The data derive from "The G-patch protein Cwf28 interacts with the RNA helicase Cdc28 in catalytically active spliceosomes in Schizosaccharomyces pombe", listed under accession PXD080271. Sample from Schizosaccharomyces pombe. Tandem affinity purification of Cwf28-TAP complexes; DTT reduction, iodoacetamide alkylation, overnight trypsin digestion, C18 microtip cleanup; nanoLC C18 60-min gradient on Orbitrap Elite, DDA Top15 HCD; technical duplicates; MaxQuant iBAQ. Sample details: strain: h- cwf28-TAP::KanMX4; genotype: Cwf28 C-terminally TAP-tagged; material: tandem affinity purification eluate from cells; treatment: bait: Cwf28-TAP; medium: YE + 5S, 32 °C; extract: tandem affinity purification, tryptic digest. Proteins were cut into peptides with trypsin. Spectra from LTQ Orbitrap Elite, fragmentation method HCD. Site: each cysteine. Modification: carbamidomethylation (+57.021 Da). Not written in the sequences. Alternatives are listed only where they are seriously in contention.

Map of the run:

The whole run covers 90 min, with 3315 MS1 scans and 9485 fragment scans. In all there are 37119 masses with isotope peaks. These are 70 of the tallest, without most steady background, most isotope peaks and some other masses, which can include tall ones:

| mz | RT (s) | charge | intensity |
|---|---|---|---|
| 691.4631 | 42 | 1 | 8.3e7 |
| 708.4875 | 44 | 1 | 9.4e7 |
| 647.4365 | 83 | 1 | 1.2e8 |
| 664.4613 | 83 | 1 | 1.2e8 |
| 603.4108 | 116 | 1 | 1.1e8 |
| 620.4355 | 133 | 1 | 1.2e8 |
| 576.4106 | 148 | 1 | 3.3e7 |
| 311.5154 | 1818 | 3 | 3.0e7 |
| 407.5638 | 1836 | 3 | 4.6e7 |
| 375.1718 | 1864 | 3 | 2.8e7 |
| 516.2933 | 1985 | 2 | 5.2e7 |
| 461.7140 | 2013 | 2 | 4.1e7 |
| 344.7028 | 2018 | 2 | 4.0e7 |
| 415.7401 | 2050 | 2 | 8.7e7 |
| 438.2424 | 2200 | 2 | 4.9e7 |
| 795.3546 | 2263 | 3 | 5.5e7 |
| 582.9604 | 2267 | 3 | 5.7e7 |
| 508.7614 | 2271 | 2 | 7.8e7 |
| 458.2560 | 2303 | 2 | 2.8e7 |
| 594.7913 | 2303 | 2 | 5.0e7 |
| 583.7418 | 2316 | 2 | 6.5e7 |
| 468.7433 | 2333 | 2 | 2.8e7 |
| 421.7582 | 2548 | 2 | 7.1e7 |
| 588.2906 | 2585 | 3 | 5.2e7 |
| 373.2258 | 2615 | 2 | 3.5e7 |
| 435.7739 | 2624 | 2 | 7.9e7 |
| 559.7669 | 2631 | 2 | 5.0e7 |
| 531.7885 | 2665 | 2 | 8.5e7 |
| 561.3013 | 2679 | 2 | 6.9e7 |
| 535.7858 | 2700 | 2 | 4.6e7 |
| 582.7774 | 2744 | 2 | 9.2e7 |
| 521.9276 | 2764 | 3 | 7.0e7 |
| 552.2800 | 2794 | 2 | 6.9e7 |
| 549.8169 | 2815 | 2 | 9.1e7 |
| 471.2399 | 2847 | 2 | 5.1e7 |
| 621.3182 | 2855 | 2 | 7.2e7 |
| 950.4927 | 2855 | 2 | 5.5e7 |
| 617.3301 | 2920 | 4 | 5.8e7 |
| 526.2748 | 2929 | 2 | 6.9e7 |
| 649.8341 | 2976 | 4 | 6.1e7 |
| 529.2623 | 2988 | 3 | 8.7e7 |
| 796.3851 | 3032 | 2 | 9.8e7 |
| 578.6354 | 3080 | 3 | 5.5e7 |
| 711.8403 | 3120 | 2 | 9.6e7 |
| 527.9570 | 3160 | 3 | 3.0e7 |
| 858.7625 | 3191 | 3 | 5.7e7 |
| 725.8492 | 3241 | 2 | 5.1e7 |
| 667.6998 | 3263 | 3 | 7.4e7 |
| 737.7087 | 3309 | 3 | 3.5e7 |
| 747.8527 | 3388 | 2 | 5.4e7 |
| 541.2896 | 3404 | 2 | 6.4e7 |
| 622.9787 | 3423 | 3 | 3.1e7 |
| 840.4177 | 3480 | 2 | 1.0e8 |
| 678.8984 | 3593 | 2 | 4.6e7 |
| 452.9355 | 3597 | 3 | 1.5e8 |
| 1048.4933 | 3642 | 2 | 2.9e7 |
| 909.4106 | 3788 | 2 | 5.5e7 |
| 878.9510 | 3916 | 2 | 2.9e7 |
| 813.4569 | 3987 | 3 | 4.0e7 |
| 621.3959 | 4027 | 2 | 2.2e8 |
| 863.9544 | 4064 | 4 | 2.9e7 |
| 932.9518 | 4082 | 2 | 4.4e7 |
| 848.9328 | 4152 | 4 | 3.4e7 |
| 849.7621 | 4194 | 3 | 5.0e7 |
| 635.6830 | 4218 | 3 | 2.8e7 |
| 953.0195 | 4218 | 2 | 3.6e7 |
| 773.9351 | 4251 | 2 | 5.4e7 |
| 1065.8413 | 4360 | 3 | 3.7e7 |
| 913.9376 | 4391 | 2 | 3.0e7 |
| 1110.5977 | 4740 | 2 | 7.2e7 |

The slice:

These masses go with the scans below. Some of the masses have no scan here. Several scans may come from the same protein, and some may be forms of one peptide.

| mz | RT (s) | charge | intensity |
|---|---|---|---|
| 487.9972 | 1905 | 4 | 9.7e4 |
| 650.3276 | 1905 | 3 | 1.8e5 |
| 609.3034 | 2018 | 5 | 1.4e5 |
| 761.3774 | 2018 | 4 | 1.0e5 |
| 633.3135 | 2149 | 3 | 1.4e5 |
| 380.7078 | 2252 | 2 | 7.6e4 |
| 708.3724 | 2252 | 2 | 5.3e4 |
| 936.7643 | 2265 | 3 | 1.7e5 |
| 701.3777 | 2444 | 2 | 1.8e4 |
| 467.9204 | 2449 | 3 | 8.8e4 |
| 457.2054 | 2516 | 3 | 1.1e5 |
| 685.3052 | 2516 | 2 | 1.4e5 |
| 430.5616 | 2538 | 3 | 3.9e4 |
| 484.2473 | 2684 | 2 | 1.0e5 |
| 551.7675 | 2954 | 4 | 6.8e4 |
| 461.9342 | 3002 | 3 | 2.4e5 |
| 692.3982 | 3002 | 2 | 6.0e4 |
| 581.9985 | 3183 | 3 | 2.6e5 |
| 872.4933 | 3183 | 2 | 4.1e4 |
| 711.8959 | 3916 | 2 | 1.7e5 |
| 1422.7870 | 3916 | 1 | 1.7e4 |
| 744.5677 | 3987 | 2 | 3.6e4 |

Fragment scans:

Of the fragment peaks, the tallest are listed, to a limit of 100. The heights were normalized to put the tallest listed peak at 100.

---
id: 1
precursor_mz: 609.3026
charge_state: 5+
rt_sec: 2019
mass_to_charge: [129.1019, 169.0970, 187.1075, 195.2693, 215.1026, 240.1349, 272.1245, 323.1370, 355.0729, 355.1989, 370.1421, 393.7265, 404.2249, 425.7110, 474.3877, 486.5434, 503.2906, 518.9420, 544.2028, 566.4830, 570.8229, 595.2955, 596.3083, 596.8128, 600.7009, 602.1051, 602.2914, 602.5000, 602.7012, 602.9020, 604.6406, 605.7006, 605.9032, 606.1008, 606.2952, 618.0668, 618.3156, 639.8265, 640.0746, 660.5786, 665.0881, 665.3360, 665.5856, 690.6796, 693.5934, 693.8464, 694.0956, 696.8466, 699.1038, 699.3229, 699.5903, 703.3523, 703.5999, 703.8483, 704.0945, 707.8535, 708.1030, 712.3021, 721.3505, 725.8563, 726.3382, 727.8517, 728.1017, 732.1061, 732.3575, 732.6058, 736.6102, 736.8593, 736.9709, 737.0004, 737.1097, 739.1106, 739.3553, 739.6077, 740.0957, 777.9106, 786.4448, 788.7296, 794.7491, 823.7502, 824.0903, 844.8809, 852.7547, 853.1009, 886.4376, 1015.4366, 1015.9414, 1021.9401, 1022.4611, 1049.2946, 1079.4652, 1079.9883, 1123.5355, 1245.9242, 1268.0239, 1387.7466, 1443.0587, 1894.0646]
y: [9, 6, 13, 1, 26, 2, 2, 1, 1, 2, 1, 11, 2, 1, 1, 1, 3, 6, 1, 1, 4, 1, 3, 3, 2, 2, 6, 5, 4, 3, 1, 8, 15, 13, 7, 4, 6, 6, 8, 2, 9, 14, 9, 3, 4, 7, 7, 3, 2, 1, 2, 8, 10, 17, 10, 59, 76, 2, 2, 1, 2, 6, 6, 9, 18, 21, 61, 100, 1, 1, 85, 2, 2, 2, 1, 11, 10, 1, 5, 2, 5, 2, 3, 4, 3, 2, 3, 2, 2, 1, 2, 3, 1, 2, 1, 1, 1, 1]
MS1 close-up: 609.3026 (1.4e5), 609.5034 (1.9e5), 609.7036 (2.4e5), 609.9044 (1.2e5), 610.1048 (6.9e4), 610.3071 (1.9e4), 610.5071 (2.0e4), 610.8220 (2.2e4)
Peptide matches:
* VDGNTSSPSKEEEKPSTEPEKPSVVTQR, 90%
Explained peaks:
b2: 215.1026
p-NH3 5+: 605.9032
p-NH3 5+ isotope: 606.1008
a2: 187.1075
y14 2+: 777.9106
y7 2+: 393.7265
y7: 786.4448
p-H2O 5+: 605.7006
y14 3+: 518.9420
y21 3+: 794.7491
y22 3+ isotope: 824.0903
y10 2+: 570.8229
y24 3+: 886.4376
y23 3+: 852.7547
y18 3+: 690.6796
y4: 503.2906
y22 3+: 823.7502
b3: 272.1245
y3: 404.2249
y26 5+: 566.4830

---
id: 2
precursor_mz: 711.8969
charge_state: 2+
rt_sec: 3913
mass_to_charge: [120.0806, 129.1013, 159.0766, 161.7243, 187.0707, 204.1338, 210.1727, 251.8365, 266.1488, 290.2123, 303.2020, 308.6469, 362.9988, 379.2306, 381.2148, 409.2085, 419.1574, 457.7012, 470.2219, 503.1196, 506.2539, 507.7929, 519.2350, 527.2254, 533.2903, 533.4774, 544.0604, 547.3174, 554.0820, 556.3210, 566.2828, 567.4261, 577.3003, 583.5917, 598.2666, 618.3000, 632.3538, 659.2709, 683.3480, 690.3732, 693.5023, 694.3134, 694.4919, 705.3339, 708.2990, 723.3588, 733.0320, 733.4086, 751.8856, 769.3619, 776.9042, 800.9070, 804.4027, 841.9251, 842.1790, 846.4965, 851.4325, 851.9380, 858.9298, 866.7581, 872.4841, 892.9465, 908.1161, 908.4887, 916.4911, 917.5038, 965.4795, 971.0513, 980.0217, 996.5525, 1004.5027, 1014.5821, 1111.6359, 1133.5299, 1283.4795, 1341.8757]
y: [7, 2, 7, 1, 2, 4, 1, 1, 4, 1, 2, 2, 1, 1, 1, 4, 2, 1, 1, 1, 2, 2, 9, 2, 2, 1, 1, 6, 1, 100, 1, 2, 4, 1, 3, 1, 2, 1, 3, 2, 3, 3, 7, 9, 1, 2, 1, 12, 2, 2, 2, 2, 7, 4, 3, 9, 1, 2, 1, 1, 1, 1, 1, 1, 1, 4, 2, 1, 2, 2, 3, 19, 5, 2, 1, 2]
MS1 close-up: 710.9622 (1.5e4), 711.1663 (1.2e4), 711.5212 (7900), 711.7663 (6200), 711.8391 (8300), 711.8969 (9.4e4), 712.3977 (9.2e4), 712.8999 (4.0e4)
Peptide matches:
* (pyro)-QSLPPALTVTEVGK, 99%
Explained peaks:
y11 2+: 556.3210
y10: 1014.5821
y7: 733.4086
y8: 846.4965
y11-H2O 2+: 547.3174
y11: 1111.6359
b4: 409.2085
b6: 577.3003
y2: 204.1338
internal PPA: 266.1488
y10 2+: 507.7929
y6: 632.3538
y3: 303.2020
y5: 533.2903
b7: 690.3732
y1-H2O: 129.1013
b5: 506.2539
a4: 381.2148
b9-H2O: 872.4841
internal LPPA: 379.2306

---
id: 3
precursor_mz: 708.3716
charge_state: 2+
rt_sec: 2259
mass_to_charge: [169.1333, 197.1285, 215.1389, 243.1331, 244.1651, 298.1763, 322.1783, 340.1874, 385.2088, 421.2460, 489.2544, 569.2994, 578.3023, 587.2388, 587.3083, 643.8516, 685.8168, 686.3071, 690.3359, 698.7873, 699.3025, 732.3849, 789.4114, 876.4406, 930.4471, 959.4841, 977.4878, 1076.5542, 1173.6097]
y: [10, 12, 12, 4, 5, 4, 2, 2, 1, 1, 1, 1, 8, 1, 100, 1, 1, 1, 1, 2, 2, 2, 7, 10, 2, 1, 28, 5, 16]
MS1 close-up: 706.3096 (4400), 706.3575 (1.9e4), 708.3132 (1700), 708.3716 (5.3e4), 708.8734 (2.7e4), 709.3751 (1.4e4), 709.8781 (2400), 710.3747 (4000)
Peptide matches:
* EIPVTSGSQTTAPK, 90%
Explained peaks:
y12 2+: 587.3083
y10: 977.4878
y12: 1173.6097
internal PV: 197.1285
a2: 215.1389
y9: 876.4406
internal PV-CO: 169.1333
y12-H2O 2+: 578.3023
y8: 789.4114
y11: 1076.5542
y2: 244.1651
b2: 243.1331
y3-NH3: 298.1763
b3: 340.1874
y7: 732.3849
b3-H2O: 322.1783
y13 2+: 643.8516
y10 2+: 489.2544
internal PVTS: 385.2088
y10-H2O: 959.4841
b4-H2O: 421.2460

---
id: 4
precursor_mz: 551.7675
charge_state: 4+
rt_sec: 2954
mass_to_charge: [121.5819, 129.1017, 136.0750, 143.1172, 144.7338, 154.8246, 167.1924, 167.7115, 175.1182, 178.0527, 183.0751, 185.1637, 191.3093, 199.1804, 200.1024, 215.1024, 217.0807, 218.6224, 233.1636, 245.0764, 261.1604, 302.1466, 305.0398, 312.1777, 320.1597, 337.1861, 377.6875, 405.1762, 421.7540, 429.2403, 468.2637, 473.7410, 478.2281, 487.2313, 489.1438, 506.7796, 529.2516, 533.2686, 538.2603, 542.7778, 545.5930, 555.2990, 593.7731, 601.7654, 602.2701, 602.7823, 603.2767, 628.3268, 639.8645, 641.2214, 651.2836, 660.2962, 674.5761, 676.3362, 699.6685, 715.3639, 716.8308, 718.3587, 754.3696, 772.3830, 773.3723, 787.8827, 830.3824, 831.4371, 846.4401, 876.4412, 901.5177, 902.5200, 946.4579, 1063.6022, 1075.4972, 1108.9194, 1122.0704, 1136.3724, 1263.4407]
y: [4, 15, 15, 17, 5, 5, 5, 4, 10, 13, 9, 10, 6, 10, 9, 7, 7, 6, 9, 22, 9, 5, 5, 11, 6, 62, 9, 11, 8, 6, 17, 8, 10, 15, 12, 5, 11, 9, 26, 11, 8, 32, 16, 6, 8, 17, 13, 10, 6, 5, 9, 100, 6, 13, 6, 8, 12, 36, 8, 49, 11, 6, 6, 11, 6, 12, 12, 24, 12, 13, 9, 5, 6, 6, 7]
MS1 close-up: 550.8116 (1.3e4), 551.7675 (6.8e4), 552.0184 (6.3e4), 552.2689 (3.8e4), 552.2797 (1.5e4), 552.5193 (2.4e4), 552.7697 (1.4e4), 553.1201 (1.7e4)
Peptide matches:
* GLKVDDSGLDEEDLYSGVHR, 99%
Explained peaks:
y11 2+: 660.2962
b8: 772.3830
y6: 718.3587
y5: 555.2990
y9 2+: 538.2603
internal DE: 245.0764
a2: 143.1172
y10 2+: 602.7823
y4: 468.2637
y10-H2O 2+: 593.7731
immonium Y: 136.0750
internal DEED: 489.1438
y12 2+: 716.8308
y8: 946.4579
y7: 831.4371
y9-H2O 2+: 529.2516
y2: 312.1777
b6: 628.3268
y1: 175.1182
y12 3+: 478.2281
y9: 1075.4972
y11-H2O 2+: 651.2836
b8-H2O 2+: 377.6875
b7: 715.3639
b8-H2O: 754.3696
y8 2+: 473.7410
internal VD: 215.1024
internal DE-CO: 217.0807

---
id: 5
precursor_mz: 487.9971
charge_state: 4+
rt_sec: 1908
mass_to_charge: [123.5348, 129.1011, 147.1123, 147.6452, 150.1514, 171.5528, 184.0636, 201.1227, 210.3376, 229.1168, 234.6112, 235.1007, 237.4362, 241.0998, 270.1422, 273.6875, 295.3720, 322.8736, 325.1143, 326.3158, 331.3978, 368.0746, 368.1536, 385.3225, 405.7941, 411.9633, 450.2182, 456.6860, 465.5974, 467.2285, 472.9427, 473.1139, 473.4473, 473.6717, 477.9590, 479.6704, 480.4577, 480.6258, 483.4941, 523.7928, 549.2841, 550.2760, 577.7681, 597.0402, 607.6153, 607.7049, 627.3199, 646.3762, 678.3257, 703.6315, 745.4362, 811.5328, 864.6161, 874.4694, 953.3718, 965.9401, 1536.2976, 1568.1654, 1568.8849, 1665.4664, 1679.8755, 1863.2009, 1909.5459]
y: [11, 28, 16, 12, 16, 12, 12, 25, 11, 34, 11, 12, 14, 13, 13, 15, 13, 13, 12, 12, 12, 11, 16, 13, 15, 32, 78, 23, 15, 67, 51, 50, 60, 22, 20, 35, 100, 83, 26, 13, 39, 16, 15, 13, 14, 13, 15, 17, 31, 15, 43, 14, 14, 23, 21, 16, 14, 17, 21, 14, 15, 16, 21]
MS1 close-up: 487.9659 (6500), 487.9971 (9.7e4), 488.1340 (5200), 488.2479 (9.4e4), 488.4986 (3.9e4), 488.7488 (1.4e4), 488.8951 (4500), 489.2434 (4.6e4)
Peptide matches:
* KEEAEKPVTSATEVSSEK, 90%
Explained peaks:
y4: 450.2182
y5: 549.2841
y6: 678.3257
y1-H2O: 129.1011
p-H2O 4+: 483.4941
y1: 147.1123
b10 2+: 550.2760
b12-H2O 2+: 627.3199
y17 3+: 607.6153

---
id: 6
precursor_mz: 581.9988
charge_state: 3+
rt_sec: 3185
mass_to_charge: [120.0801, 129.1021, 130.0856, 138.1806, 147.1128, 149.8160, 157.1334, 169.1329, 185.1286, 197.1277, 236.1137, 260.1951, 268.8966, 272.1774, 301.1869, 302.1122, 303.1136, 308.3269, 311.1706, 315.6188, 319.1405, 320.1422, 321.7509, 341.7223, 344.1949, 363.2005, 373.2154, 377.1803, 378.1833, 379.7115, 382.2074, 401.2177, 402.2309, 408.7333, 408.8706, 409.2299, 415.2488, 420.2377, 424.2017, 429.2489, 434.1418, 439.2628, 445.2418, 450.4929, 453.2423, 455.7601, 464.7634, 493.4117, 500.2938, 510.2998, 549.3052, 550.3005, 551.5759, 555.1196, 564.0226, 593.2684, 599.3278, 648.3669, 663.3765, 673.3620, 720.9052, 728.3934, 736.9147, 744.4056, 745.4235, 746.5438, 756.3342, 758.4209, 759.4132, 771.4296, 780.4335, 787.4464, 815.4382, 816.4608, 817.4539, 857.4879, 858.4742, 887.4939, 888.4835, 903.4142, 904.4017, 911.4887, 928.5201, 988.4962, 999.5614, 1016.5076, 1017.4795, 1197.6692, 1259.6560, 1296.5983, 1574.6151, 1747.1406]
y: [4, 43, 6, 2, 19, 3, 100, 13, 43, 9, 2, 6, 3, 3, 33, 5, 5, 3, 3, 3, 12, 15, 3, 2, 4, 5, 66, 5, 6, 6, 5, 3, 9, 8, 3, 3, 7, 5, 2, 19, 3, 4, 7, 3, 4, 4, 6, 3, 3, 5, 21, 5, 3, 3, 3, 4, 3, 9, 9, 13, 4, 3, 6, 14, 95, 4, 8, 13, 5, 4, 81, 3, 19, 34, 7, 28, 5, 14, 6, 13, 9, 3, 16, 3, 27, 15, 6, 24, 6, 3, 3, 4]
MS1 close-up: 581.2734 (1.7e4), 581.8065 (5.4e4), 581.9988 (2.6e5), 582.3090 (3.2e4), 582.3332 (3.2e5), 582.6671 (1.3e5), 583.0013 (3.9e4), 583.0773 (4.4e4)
Peptide matches:
* AISFKPNVAAPVFTPGK, 99%
Explained peaks:
a2: 157.1334
y7: 745.4235
y15 2+: 780.4335
y7 2+: 373.2154
y1-H2O: 129.1021
b2: 185.1286
y8: 816.4608
y3: 301.1869
b8: 857.4879
b10: 999.5614
y12: 1197.6692
y5: 549.3052
b8 2+: 429.2489
y1: 147.1128
b9: 928.5201
y9: 887.4939
internal PV-CO: 169.1329
b7: 758.4209
y6: 648.3669
y13 2+: 663.3765
y4: 402.2309
internal PV: 197.1277
y8 2+: 408.7333
internal PVFT: 445.2418
y14 2+: 736.9147
b7 2+: 379.7115
y1-NH3: 130.0856
b9 2+: 464.7634
internal SFK: 363.2005
b8-H2O 2+: 420.2377
internal PNVA: 382.2074
internal PNVAAP: 550.3005
immonium F: 120.0801
internal PVF: 344.1949
internal KPNV: 439.2628
y15-H2O 2+: 771.4296
internal PNVAA: 453.2423
b9-H2O 2+: 455.7601
b9-NH3: 911.4887
y12 2+: 599.3278
internal PNV: 311.1706
y7-NH3: 728.3934
b10 2+: 500.2938
b4-H2O: 401.2177

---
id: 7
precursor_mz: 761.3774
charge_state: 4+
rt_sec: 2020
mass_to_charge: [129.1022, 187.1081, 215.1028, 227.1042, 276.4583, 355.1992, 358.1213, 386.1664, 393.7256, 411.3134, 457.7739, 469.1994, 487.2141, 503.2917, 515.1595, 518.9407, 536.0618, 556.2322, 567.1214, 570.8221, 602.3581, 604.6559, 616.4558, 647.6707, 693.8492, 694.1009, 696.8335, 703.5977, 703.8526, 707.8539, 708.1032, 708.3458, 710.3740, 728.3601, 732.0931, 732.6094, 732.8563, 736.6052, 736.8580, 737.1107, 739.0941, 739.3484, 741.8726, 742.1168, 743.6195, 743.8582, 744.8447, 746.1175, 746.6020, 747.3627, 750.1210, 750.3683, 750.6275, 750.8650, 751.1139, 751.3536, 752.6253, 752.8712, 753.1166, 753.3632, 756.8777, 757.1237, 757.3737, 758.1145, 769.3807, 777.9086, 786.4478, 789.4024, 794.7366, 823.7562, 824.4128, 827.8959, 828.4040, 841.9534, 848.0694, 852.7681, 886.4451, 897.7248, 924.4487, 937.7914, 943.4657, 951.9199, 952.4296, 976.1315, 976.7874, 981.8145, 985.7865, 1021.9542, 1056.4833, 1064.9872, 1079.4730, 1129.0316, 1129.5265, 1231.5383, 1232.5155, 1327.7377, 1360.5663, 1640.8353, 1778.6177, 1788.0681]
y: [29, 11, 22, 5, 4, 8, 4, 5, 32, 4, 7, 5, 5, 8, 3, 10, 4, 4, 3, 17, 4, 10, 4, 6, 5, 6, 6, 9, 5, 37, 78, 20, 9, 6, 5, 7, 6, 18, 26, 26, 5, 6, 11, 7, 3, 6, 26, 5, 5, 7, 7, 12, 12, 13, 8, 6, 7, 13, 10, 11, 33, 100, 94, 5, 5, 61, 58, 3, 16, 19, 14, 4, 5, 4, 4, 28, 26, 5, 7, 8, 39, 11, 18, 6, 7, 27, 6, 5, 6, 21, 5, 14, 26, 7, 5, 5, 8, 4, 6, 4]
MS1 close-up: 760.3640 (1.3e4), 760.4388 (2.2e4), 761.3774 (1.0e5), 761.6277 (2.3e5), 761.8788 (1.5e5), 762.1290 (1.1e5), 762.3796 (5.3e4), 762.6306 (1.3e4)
Same neutral mass as scan 1, in a different charge state and at about the same time. Recurring here: scan 1's y7 2+, y10 2+, y14 2+, y14 3+, y21 3+, y22 3+, y23 3+ and y24 3+.
Peptide matches:
* VDGNTSSPSKEEEKPSTEPEKPSVVTQR, 99%
Explained peaks:
p-NH3 4+: 757.1237
p-NH3 4+ isotope: 757.3737
y26 4+ isotope: 708.1032
y14 2+: 777.9086
y7: 786.4478
y26 3+: 943.4657
y26 4+: 707.8539
p-H2O 4+: 756.8777
y7 2+: 393.7256
y23 3+: 852.7681
y27 3+: 981.8145
y24 3+: 886.4451
y27 4+ 2nd isotope: 737.1107
b21 2+ isotope: 1129.5265
b14 2+: 744.8447
y27 4+ isotope: 736.8580
b2: 215.1028
b20 2+: 1064.9872
y22 3+: 823.7562
b18 2+ isotope: 952.4296
y27 4+: 736.6052
y10 2+: 570.8221
y21 3+: 794.7366
b21 2+: 1129.0316
b18 2+: 951.9199
a2: 187.1081
y16 3+: 604.6559
y14 3+: 518.9407
y4: 503.2917
b13: 1360.5663
internal EKP: 355.1992
y8 2+: 457.7739
b12: 1231.5383
y25 3+: 924.4487
y17 3+: 647.6707
b20-NH3 2+: 1056.4833
b5: 487.2141
b5-H2O: 469.1994
b4: 386.1664
b16-H2O 2+ isotope: 828.4040
internal EP: 227.1042
b16-H2O 2+: 827.8959
y15 2+: 841.9534
b6-H2O: 556.2322
y5: 602.3581

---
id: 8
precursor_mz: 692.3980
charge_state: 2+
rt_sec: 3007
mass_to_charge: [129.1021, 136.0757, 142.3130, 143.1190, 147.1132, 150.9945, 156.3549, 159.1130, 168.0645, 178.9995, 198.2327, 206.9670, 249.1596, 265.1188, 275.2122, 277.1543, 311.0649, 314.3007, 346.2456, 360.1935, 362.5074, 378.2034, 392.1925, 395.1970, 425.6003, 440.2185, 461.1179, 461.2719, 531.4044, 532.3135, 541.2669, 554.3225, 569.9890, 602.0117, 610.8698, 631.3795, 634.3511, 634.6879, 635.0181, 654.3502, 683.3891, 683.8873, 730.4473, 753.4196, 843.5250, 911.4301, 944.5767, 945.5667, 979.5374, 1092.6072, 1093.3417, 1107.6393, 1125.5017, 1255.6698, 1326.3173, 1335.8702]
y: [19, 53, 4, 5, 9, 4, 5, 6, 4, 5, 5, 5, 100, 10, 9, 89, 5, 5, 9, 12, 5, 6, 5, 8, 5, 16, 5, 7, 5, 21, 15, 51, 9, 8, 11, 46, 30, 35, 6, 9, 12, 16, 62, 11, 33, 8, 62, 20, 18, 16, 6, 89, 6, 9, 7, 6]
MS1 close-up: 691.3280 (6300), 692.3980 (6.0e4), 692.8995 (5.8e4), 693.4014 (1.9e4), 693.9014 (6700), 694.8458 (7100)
Peptide matches:
* YLYTLVVADAKK, 99%
Explained peaks:
a2: 249.1596
b2: 277.1543
y10: 1107.6393
y7: 730.4473
y9: 944.5767
immonium Y: 136.0757
y10 2+: 554.3225
y6: 631.3795
y8: 843.5250
y5: 532.3135
y1-H2O: 129.1021
p-NH3 2+: 683.8873
b3: 440.2185
b4: 541.2669
internal LYT-H2O: 360.1935
p-H2O 2+: 683.3891
y11 2+: 610.8698
b6: 753.4196
internal YT: 265.1188
y2: 275.2122
y3: 346.2456
y1: 147.1132
b5: 654.3502
y4: 461.2719
internal LYT: 378.2034

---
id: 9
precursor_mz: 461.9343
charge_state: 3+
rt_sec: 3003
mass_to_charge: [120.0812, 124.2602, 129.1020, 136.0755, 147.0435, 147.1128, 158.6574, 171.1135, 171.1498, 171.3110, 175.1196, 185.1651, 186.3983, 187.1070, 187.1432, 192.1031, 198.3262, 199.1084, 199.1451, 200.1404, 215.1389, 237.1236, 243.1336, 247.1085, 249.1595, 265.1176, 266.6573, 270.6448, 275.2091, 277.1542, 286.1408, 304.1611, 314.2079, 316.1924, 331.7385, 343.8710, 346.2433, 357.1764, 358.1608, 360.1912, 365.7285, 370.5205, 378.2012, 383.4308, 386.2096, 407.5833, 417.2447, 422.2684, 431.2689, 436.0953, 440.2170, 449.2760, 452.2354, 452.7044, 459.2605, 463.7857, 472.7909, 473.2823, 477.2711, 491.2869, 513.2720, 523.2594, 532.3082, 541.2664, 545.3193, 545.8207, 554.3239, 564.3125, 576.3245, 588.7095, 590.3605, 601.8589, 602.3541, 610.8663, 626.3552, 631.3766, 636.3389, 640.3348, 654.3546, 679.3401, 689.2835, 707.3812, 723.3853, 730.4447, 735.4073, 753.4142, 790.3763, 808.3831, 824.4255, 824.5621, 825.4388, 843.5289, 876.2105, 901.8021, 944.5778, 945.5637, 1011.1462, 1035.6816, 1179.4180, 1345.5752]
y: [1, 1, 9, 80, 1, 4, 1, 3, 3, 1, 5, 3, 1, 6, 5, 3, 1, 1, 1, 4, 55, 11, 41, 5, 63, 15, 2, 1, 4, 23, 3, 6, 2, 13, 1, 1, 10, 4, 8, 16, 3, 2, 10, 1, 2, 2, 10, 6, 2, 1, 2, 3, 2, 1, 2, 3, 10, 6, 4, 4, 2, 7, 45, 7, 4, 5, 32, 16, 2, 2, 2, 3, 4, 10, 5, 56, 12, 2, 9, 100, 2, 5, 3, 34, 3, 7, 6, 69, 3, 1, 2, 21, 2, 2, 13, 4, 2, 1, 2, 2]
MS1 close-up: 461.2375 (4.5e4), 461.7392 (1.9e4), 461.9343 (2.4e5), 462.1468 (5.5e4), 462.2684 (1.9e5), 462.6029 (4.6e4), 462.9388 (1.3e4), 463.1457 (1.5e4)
The same neutral mass as scan 8, at another charge and at about the same time. The peaks in common include that scan's y3, y5, y6, y7, y8, y9, y10 2+ and y11 2+.
Peptide matches:
* YLYTLVVADAKK, 99%
Explained peaks:
immonium Y: 136.0755
a2: 249.1595
y6: 631.3766
internal TL: 215.1389
y5: 532.3082
y7: 730.4447
y10 2+: 554.3239
b2: 277.1542
y8: 843.5289
internal LYT-H2O: 360.1912
internal YT: 265.1176
y9: 944.5778
y6 2+: 316.1924
b5-H2O: 636.3389
internal YT-CO: 237.1236
y3: 346.2433
y9 2+: 472.7909
internal LYT: 378.2012
y11 2+: 610.8663
y1-H2O: 129.1020
b5: 654.3546
b4: 541.2664
b6: 753.4142
b4-H2O: 523.2594
y8 2+: 422.2684
a5: 626.3552
internal TL-CO: 187.1432
internal YT-H2O: 247.1085
y10-H2O 2+ isotope: 545.8207
internal YTLV: 477.2711
y11-NH3 2+: 602.3541
y2: 275.2091
internal AK: 200.1404
y1: 147.1128
internal LYTL: 491.2869
y10-H2O 2+: 545.3193
internal VADA: 357.1764
y7 2+: 365.7285
internal VV-CO: 171.1498
b6-H2O: 735.4073
y9-H2O 2+: 463.7857
internal VA: 171.1135
y11-H2O 2+: 601.8589
internal VAD: 286.1408
y5 2+: 266.6573
internal TLV: 314.2079
b3: 440.2170
a4: 513.2720
internal VV: 199.1451
Likely also present: IEDFLER [z=2] - y1 175.1196, b2 243.1336, y2 304.1611, b3 358.1608, y3 417.2447, y4 564.3125, y5 679.3401, y6 808.3831

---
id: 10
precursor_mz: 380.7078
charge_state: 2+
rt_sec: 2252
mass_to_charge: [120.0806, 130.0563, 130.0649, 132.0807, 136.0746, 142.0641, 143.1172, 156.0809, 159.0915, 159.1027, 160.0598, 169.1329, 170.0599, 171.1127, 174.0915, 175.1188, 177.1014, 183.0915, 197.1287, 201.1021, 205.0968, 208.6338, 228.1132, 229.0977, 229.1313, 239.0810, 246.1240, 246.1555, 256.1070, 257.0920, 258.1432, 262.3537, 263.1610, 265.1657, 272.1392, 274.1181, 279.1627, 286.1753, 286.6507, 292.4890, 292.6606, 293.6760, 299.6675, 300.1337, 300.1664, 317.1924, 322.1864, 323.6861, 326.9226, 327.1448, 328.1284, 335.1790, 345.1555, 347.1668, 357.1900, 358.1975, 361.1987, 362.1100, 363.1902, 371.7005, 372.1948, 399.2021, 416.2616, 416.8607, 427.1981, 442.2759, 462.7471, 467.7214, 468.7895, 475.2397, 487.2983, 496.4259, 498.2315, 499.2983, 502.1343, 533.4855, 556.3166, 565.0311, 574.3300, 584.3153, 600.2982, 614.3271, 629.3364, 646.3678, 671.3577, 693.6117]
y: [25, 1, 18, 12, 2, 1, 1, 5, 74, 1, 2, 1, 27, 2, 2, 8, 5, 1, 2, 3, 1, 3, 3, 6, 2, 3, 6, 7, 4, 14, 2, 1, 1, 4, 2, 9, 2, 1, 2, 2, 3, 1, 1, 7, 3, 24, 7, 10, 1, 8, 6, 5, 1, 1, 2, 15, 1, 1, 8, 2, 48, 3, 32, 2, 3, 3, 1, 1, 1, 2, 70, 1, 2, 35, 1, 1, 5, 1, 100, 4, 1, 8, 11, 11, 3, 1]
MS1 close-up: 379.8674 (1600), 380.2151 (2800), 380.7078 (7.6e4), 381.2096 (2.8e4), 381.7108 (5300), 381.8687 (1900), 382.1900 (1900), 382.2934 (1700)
Peptide matches:
* WSAVAAR, 99%
Explained peaks:
y6: 574.3300
immonium W: 159.0915
y5: 487.2983
p-NH3 2+: 372.1948
y4: 416.2616
y3: 317.1924
b2: 274.1181
b3-H2O: 327.1448
y1: 175.1188
y2: 246.1555
a2: 246.1240
y6-H2O: 556.3166
b2-H2O: 256.1070
y4 2+: 208.6338
y3-NH3: 300.1664
internal SAV: 258.1432
p-H2O 2+: 371.7005
y2-NH3: 229.1313
internal AV: 171.1127
b3: 345.1555
internal AV-CO: 143.1172

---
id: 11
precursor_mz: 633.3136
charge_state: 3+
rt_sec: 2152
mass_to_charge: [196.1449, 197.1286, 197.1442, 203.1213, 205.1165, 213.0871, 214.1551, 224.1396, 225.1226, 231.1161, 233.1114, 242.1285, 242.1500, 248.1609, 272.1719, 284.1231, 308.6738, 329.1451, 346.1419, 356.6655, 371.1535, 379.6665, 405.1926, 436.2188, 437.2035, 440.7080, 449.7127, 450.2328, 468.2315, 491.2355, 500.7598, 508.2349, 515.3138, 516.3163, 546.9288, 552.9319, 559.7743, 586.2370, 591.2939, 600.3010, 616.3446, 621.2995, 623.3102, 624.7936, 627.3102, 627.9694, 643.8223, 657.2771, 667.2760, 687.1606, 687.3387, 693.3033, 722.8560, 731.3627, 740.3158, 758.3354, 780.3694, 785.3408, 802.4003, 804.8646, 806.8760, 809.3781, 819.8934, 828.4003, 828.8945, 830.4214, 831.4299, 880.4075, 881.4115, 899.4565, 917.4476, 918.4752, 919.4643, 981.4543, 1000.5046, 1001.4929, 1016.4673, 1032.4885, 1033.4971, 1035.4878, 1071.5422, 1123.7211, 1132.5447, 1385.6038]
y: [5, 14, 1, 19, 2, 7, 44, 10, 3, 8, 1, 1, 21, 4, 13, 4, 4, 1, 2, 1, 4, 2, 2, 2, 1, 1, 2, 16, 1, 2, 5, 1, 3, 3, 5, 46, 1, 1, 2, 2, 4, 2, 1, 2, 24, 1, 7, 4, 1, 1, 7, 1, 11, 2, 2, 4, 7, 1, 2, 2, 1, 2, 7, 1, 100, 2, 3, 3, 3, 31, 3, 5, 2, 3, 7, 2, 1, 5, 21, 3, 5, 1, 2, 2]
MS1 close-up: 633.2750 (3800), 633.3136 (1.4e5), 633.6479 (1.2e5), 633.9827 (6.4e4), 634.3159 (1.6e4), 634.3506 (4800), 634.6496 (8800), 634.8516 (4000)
Peptide matches:
* QLPDASSQATPADSKEPR, 99%
Explained peaks:
y16 2+: 828.8945
y16 3+: 552.9319
a2: 214.1551
y8: 899.4565
p-H2O 3+: 627.3102
b2: 242.1500
y8 2+: 450.2328
y2: 272.1719
y14 2+: 722.8560
b2-H2O: 224.1396
y13 2+: 687.3387
y15 2+: 780.3694
y16-H2O 2+: 819.8934
y9: 1000.5046
internal PD: 213.0871
y12 2+: 643.8223
y9 2+: 500.7598
y10: 1071.5422
y5 2+: 308.6738
y5: 616.3446
internal PDA: 284.1231
internal PDAS: 371.1535
b2-NH3: 225.1226
b9-H2O isotope: 881.4115
b10-H2O: 981.4543
b9-H2O: 880.4075
y7: 802.4003
y6: 731.3627
b4-H2O: 436.2188
b8-H2O: 809.3781
y11-H2O 2+: 591.2939
y11 2+: 600.3010
b4-NH3: 437.2035
b5-NH3: 508.2349

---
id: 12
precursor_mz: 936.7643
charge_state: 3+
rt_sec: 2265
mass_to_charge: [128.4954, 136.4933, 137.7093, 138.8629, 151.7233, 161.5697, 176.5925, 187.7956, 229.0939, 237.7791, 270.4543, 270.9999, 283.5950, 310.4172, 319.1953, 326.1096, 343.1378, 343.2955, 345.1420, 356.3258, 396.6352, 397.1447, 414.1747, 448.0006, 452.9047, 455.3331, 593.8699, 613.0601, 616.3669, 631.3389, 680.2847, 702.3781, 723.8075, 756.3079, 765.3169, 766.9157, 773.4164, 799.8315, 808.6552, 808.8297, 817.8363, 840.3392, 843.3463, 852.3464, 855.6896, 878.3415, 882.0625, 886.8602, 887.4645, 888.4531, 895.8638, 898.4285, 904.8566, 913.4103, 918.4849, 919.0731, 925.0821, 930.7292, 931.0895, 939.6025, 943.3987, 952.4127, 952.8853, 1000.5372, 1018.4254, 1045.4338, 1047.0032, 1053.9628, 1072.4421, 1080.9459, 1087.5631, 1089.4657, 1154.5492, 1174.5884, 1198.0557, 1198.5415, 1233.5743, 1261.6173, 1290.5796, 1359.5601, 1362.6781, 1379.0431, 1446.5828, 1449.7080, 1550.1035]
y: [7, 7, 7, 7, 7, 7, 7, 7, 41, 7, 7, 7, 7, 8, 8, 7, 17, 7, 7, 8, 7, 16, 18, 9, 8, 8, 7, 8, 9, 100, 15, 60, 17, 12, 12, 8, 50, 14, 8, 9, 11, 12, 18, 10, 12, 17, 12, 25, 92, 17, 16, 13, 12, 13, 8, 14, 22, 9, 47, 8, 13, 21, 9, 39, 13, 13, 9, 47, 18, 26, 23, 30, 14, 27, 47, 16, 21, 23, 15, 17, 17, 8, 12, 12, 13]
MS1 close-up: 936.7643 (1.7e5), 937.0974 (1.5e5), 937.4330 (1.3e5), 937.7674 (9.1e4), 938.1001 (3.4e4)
Peptide matches:
* NNNASNTFSHSNASTSSSLNAAPNTTAK, 99%
Explained peaks:
y6: 631.3389
y9: 887.4645
y7: 702.3781
y8: 773.4164
p-NH3 3+: 931.0895
b21 2+: 1053.9628
y24 2+: 1198.0557
b2: 229.0939
y10: 1000.5372
b22 2+: 1089.4657
y12: 1174.5884
b22-NH3 2+: 1080.9459
y13: 1261.6173
y11: 1087.5631
b19-H2O 2+: 952.4127
y25 2+: 1233.5743
b4: 414.1747
y14: 1362.6781
b14 2+: 723.8075
b3: 343.1378
b13: 1359.5601
b18-H2O 2+: 895.8638
b4-NH3: 397.1447
y26 2+: 1290.5796
b13 2+: 680.2847
y23 2+: 1154.5492
b21-NH3 2+: 1045.4338
b20 2+: 1018.4254
y15: 1449.7080
b15-H2O 2+: 765.3169
b14: 1446.5828
b16 2+: 817.8363
b17-H2O 2+: 852.3464
b16-H2O 2+: 808.8297
b19-NH3 2+: 952.8853
y21 2+: 1047.0032
y3: 319.1953
b3-NH3: 326.1096

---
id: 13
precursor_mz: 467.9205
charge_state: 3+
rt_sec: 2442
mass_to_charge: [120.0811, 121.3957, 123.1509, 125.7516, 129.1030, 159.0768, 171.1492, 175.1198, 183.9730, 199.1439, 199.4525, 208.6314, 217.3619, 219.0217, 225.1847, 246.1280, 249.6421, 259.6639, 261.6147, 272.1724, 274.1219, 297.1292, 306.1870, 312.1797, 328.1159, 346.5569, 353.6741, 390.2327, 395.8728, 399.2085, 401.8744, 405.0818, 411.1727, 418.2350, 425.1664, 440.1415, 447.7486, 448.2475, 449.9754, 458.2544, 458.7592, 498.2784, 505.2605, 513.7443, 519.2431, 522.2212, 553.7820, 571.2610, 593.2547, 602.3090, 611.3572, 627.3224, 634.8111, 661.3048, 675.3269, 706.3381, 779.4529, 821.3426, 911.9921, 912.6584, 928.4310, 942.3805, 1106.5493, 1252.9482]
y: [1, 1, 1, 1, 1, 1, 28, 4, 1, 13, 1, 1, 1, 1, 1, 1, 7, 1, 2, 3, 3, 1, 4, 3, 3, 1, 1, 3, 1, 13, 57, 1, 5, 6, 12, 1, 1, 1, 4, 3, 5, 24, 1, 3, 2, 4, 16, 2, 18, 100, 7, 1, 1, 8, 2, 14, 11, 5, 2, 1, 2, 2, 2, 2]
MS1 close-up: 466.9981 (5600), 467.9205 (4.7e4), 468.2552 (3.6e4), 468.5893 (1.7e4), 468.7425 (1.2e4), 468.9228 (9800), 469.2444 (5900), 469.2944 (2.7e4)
Peptide matches:
* VVPPDDPAIVSHR, 99%
Explained peaks:
y11 2+: 602.3090
y11 3+: 401.8744
a2: 171.1492
y4: 498.2784
internal PPDDPA: 593.2547
y10 2+: 553.7820
y3: 399.2085
b2: 199.1439
internal PPDD: 425.1664
y7: 779.4529
y5: 611.3572
y4 2+: 249.6421
internal PPDDP: 522.2212
y1: 175.1198
y5 2+: 306.1870
y7 2+: 390.2327
y2: 312.1797
internal PDD: 328.1159
y10: 1106.5493
y8 2+ isotope: 448.2475
y8 2+: 447.7486
y9 2+: 505.2605

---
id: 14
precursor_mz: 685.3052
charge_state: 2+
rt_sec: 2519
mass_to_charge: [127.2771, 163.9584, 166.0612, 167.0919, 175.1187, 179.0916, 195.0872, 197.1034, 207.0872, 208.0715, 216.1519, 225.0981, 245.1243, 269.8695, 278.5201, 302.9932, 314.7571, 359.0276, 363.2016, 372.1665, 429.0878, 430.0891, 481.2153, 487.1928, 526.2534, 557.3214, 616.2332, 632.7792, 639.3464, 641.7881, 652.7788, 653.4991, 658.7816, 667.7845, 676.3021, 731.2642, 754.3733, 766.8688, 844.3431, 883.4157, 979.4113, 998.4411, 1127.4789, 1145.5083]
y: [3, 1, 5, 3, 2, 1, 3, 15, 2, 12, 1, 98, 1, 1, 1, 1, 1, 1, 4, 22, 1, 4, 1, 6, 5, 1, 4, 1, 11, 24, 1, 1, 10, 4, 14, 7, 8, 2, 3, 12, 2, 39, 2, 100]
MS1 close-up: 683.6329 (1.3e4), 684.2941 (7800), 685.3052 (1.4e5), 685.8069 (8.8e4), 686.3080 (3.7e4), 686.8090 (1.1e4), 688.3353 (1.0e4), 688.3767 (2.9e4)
Peptide matches:
* SHFDEDLYTSR, 99%
Explained peaks:
y9: 1145.5083
b2: 225.0981
y8: 998.4411
y10 2+: 641.7881
b3: 372.1665
a2: 197.1034
p-H2O 2+: 676.3021
y7: 883.4157
y5: 639.3464
y6: 754.3733
b6: 731.2642
b4: 487.1928
y3: 363.2016
b5: 616.2332
b7: 844.3431
y1: 175.1187
b2-H2O: 207.0872
y2-NH3: 245.1243
y10-H2O 2+: 632.7792

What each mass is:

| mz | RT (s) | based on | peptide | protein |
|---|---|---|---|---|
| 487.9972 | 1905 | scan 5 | KEEAEKPVTSATEVSSEK | ath1 |
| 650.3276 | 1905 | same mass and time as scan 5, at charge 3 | KEEAEKPVTSATEVSSEK | ath1 |
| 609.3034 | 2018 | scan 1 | VDGNTSSPSKEEEKPSTEPEKPSVVTQR | ath1 |
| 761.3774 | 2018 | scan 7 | VDGNTSSPSKEEEKPSTEPEKPSVVTQR | ath1 |
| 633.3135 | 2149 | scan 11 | QLPDASSQATPADSKEPR | ath1 |
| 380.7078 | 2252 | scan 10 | WSAVAAR | ath1 |
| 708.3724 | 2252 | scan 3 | EIPVTSGSQTTAPK | - |
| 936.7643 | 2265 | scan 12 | NNNASNTFSHSNASTSSSLNAAPNTTAK | ath1 |
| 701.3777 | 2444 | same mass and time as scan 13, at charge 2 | VVPPDDPAIVSHR | ath1 |
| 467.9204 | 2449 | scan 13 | VVPPDDPAIVSHR | ath1 |
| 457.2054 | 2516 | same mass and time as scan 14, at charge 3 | SHFDEDLYTSR | ath1 |
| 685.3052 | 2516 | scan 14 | SHFDEDLYTSR | ath1 |
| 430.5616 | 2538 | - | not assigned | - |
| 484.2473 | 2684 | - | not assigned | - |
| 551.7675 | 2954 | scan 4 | GLKVDDSGLDEEDLYSGVHR | ath1 |
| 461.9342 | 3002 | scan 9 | YLYTLVVADAKK | rpl3802 (or a close relative) |
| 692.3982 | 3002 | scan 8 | YLYTLVVADAKK | rpl3802 (or a close relative) |
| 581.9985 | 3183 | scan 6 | AISFKPNVAAPVFTPGK | ath1 |
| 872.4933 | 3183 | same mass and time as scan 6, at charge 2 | AISFKPNVAAPVFTPGK | ath1 |
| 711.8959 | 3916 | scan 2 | (pyro)-QSLPPALTVTEVGK | rpl3802 |
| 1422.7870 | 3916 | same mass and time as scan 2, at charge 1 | (pyro)-QSLPPALTVTEVGK | rpl3802 |
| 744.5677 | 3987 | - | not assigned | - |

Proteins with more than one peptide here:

- Scans 1, 4, 5, 6, 7, 10, 11, 12, 13 and 14: 9 peptides of Ataxin-2 homolog (ath1, Q9USW1). These scans cover residues 27-33, 160-170, 207-226, 263-275, 348-383, 387-414, 430-446 and 734-761 of its 791 residues.
- Scans 2, 8 and 9: 2 peptides of Large ribosomal subunit protein eL38B (rpl3802, Q09900). These scans cover residues 42-53 and 59-72 of its 74 residues. 1 of the peptides could also come from a close relative.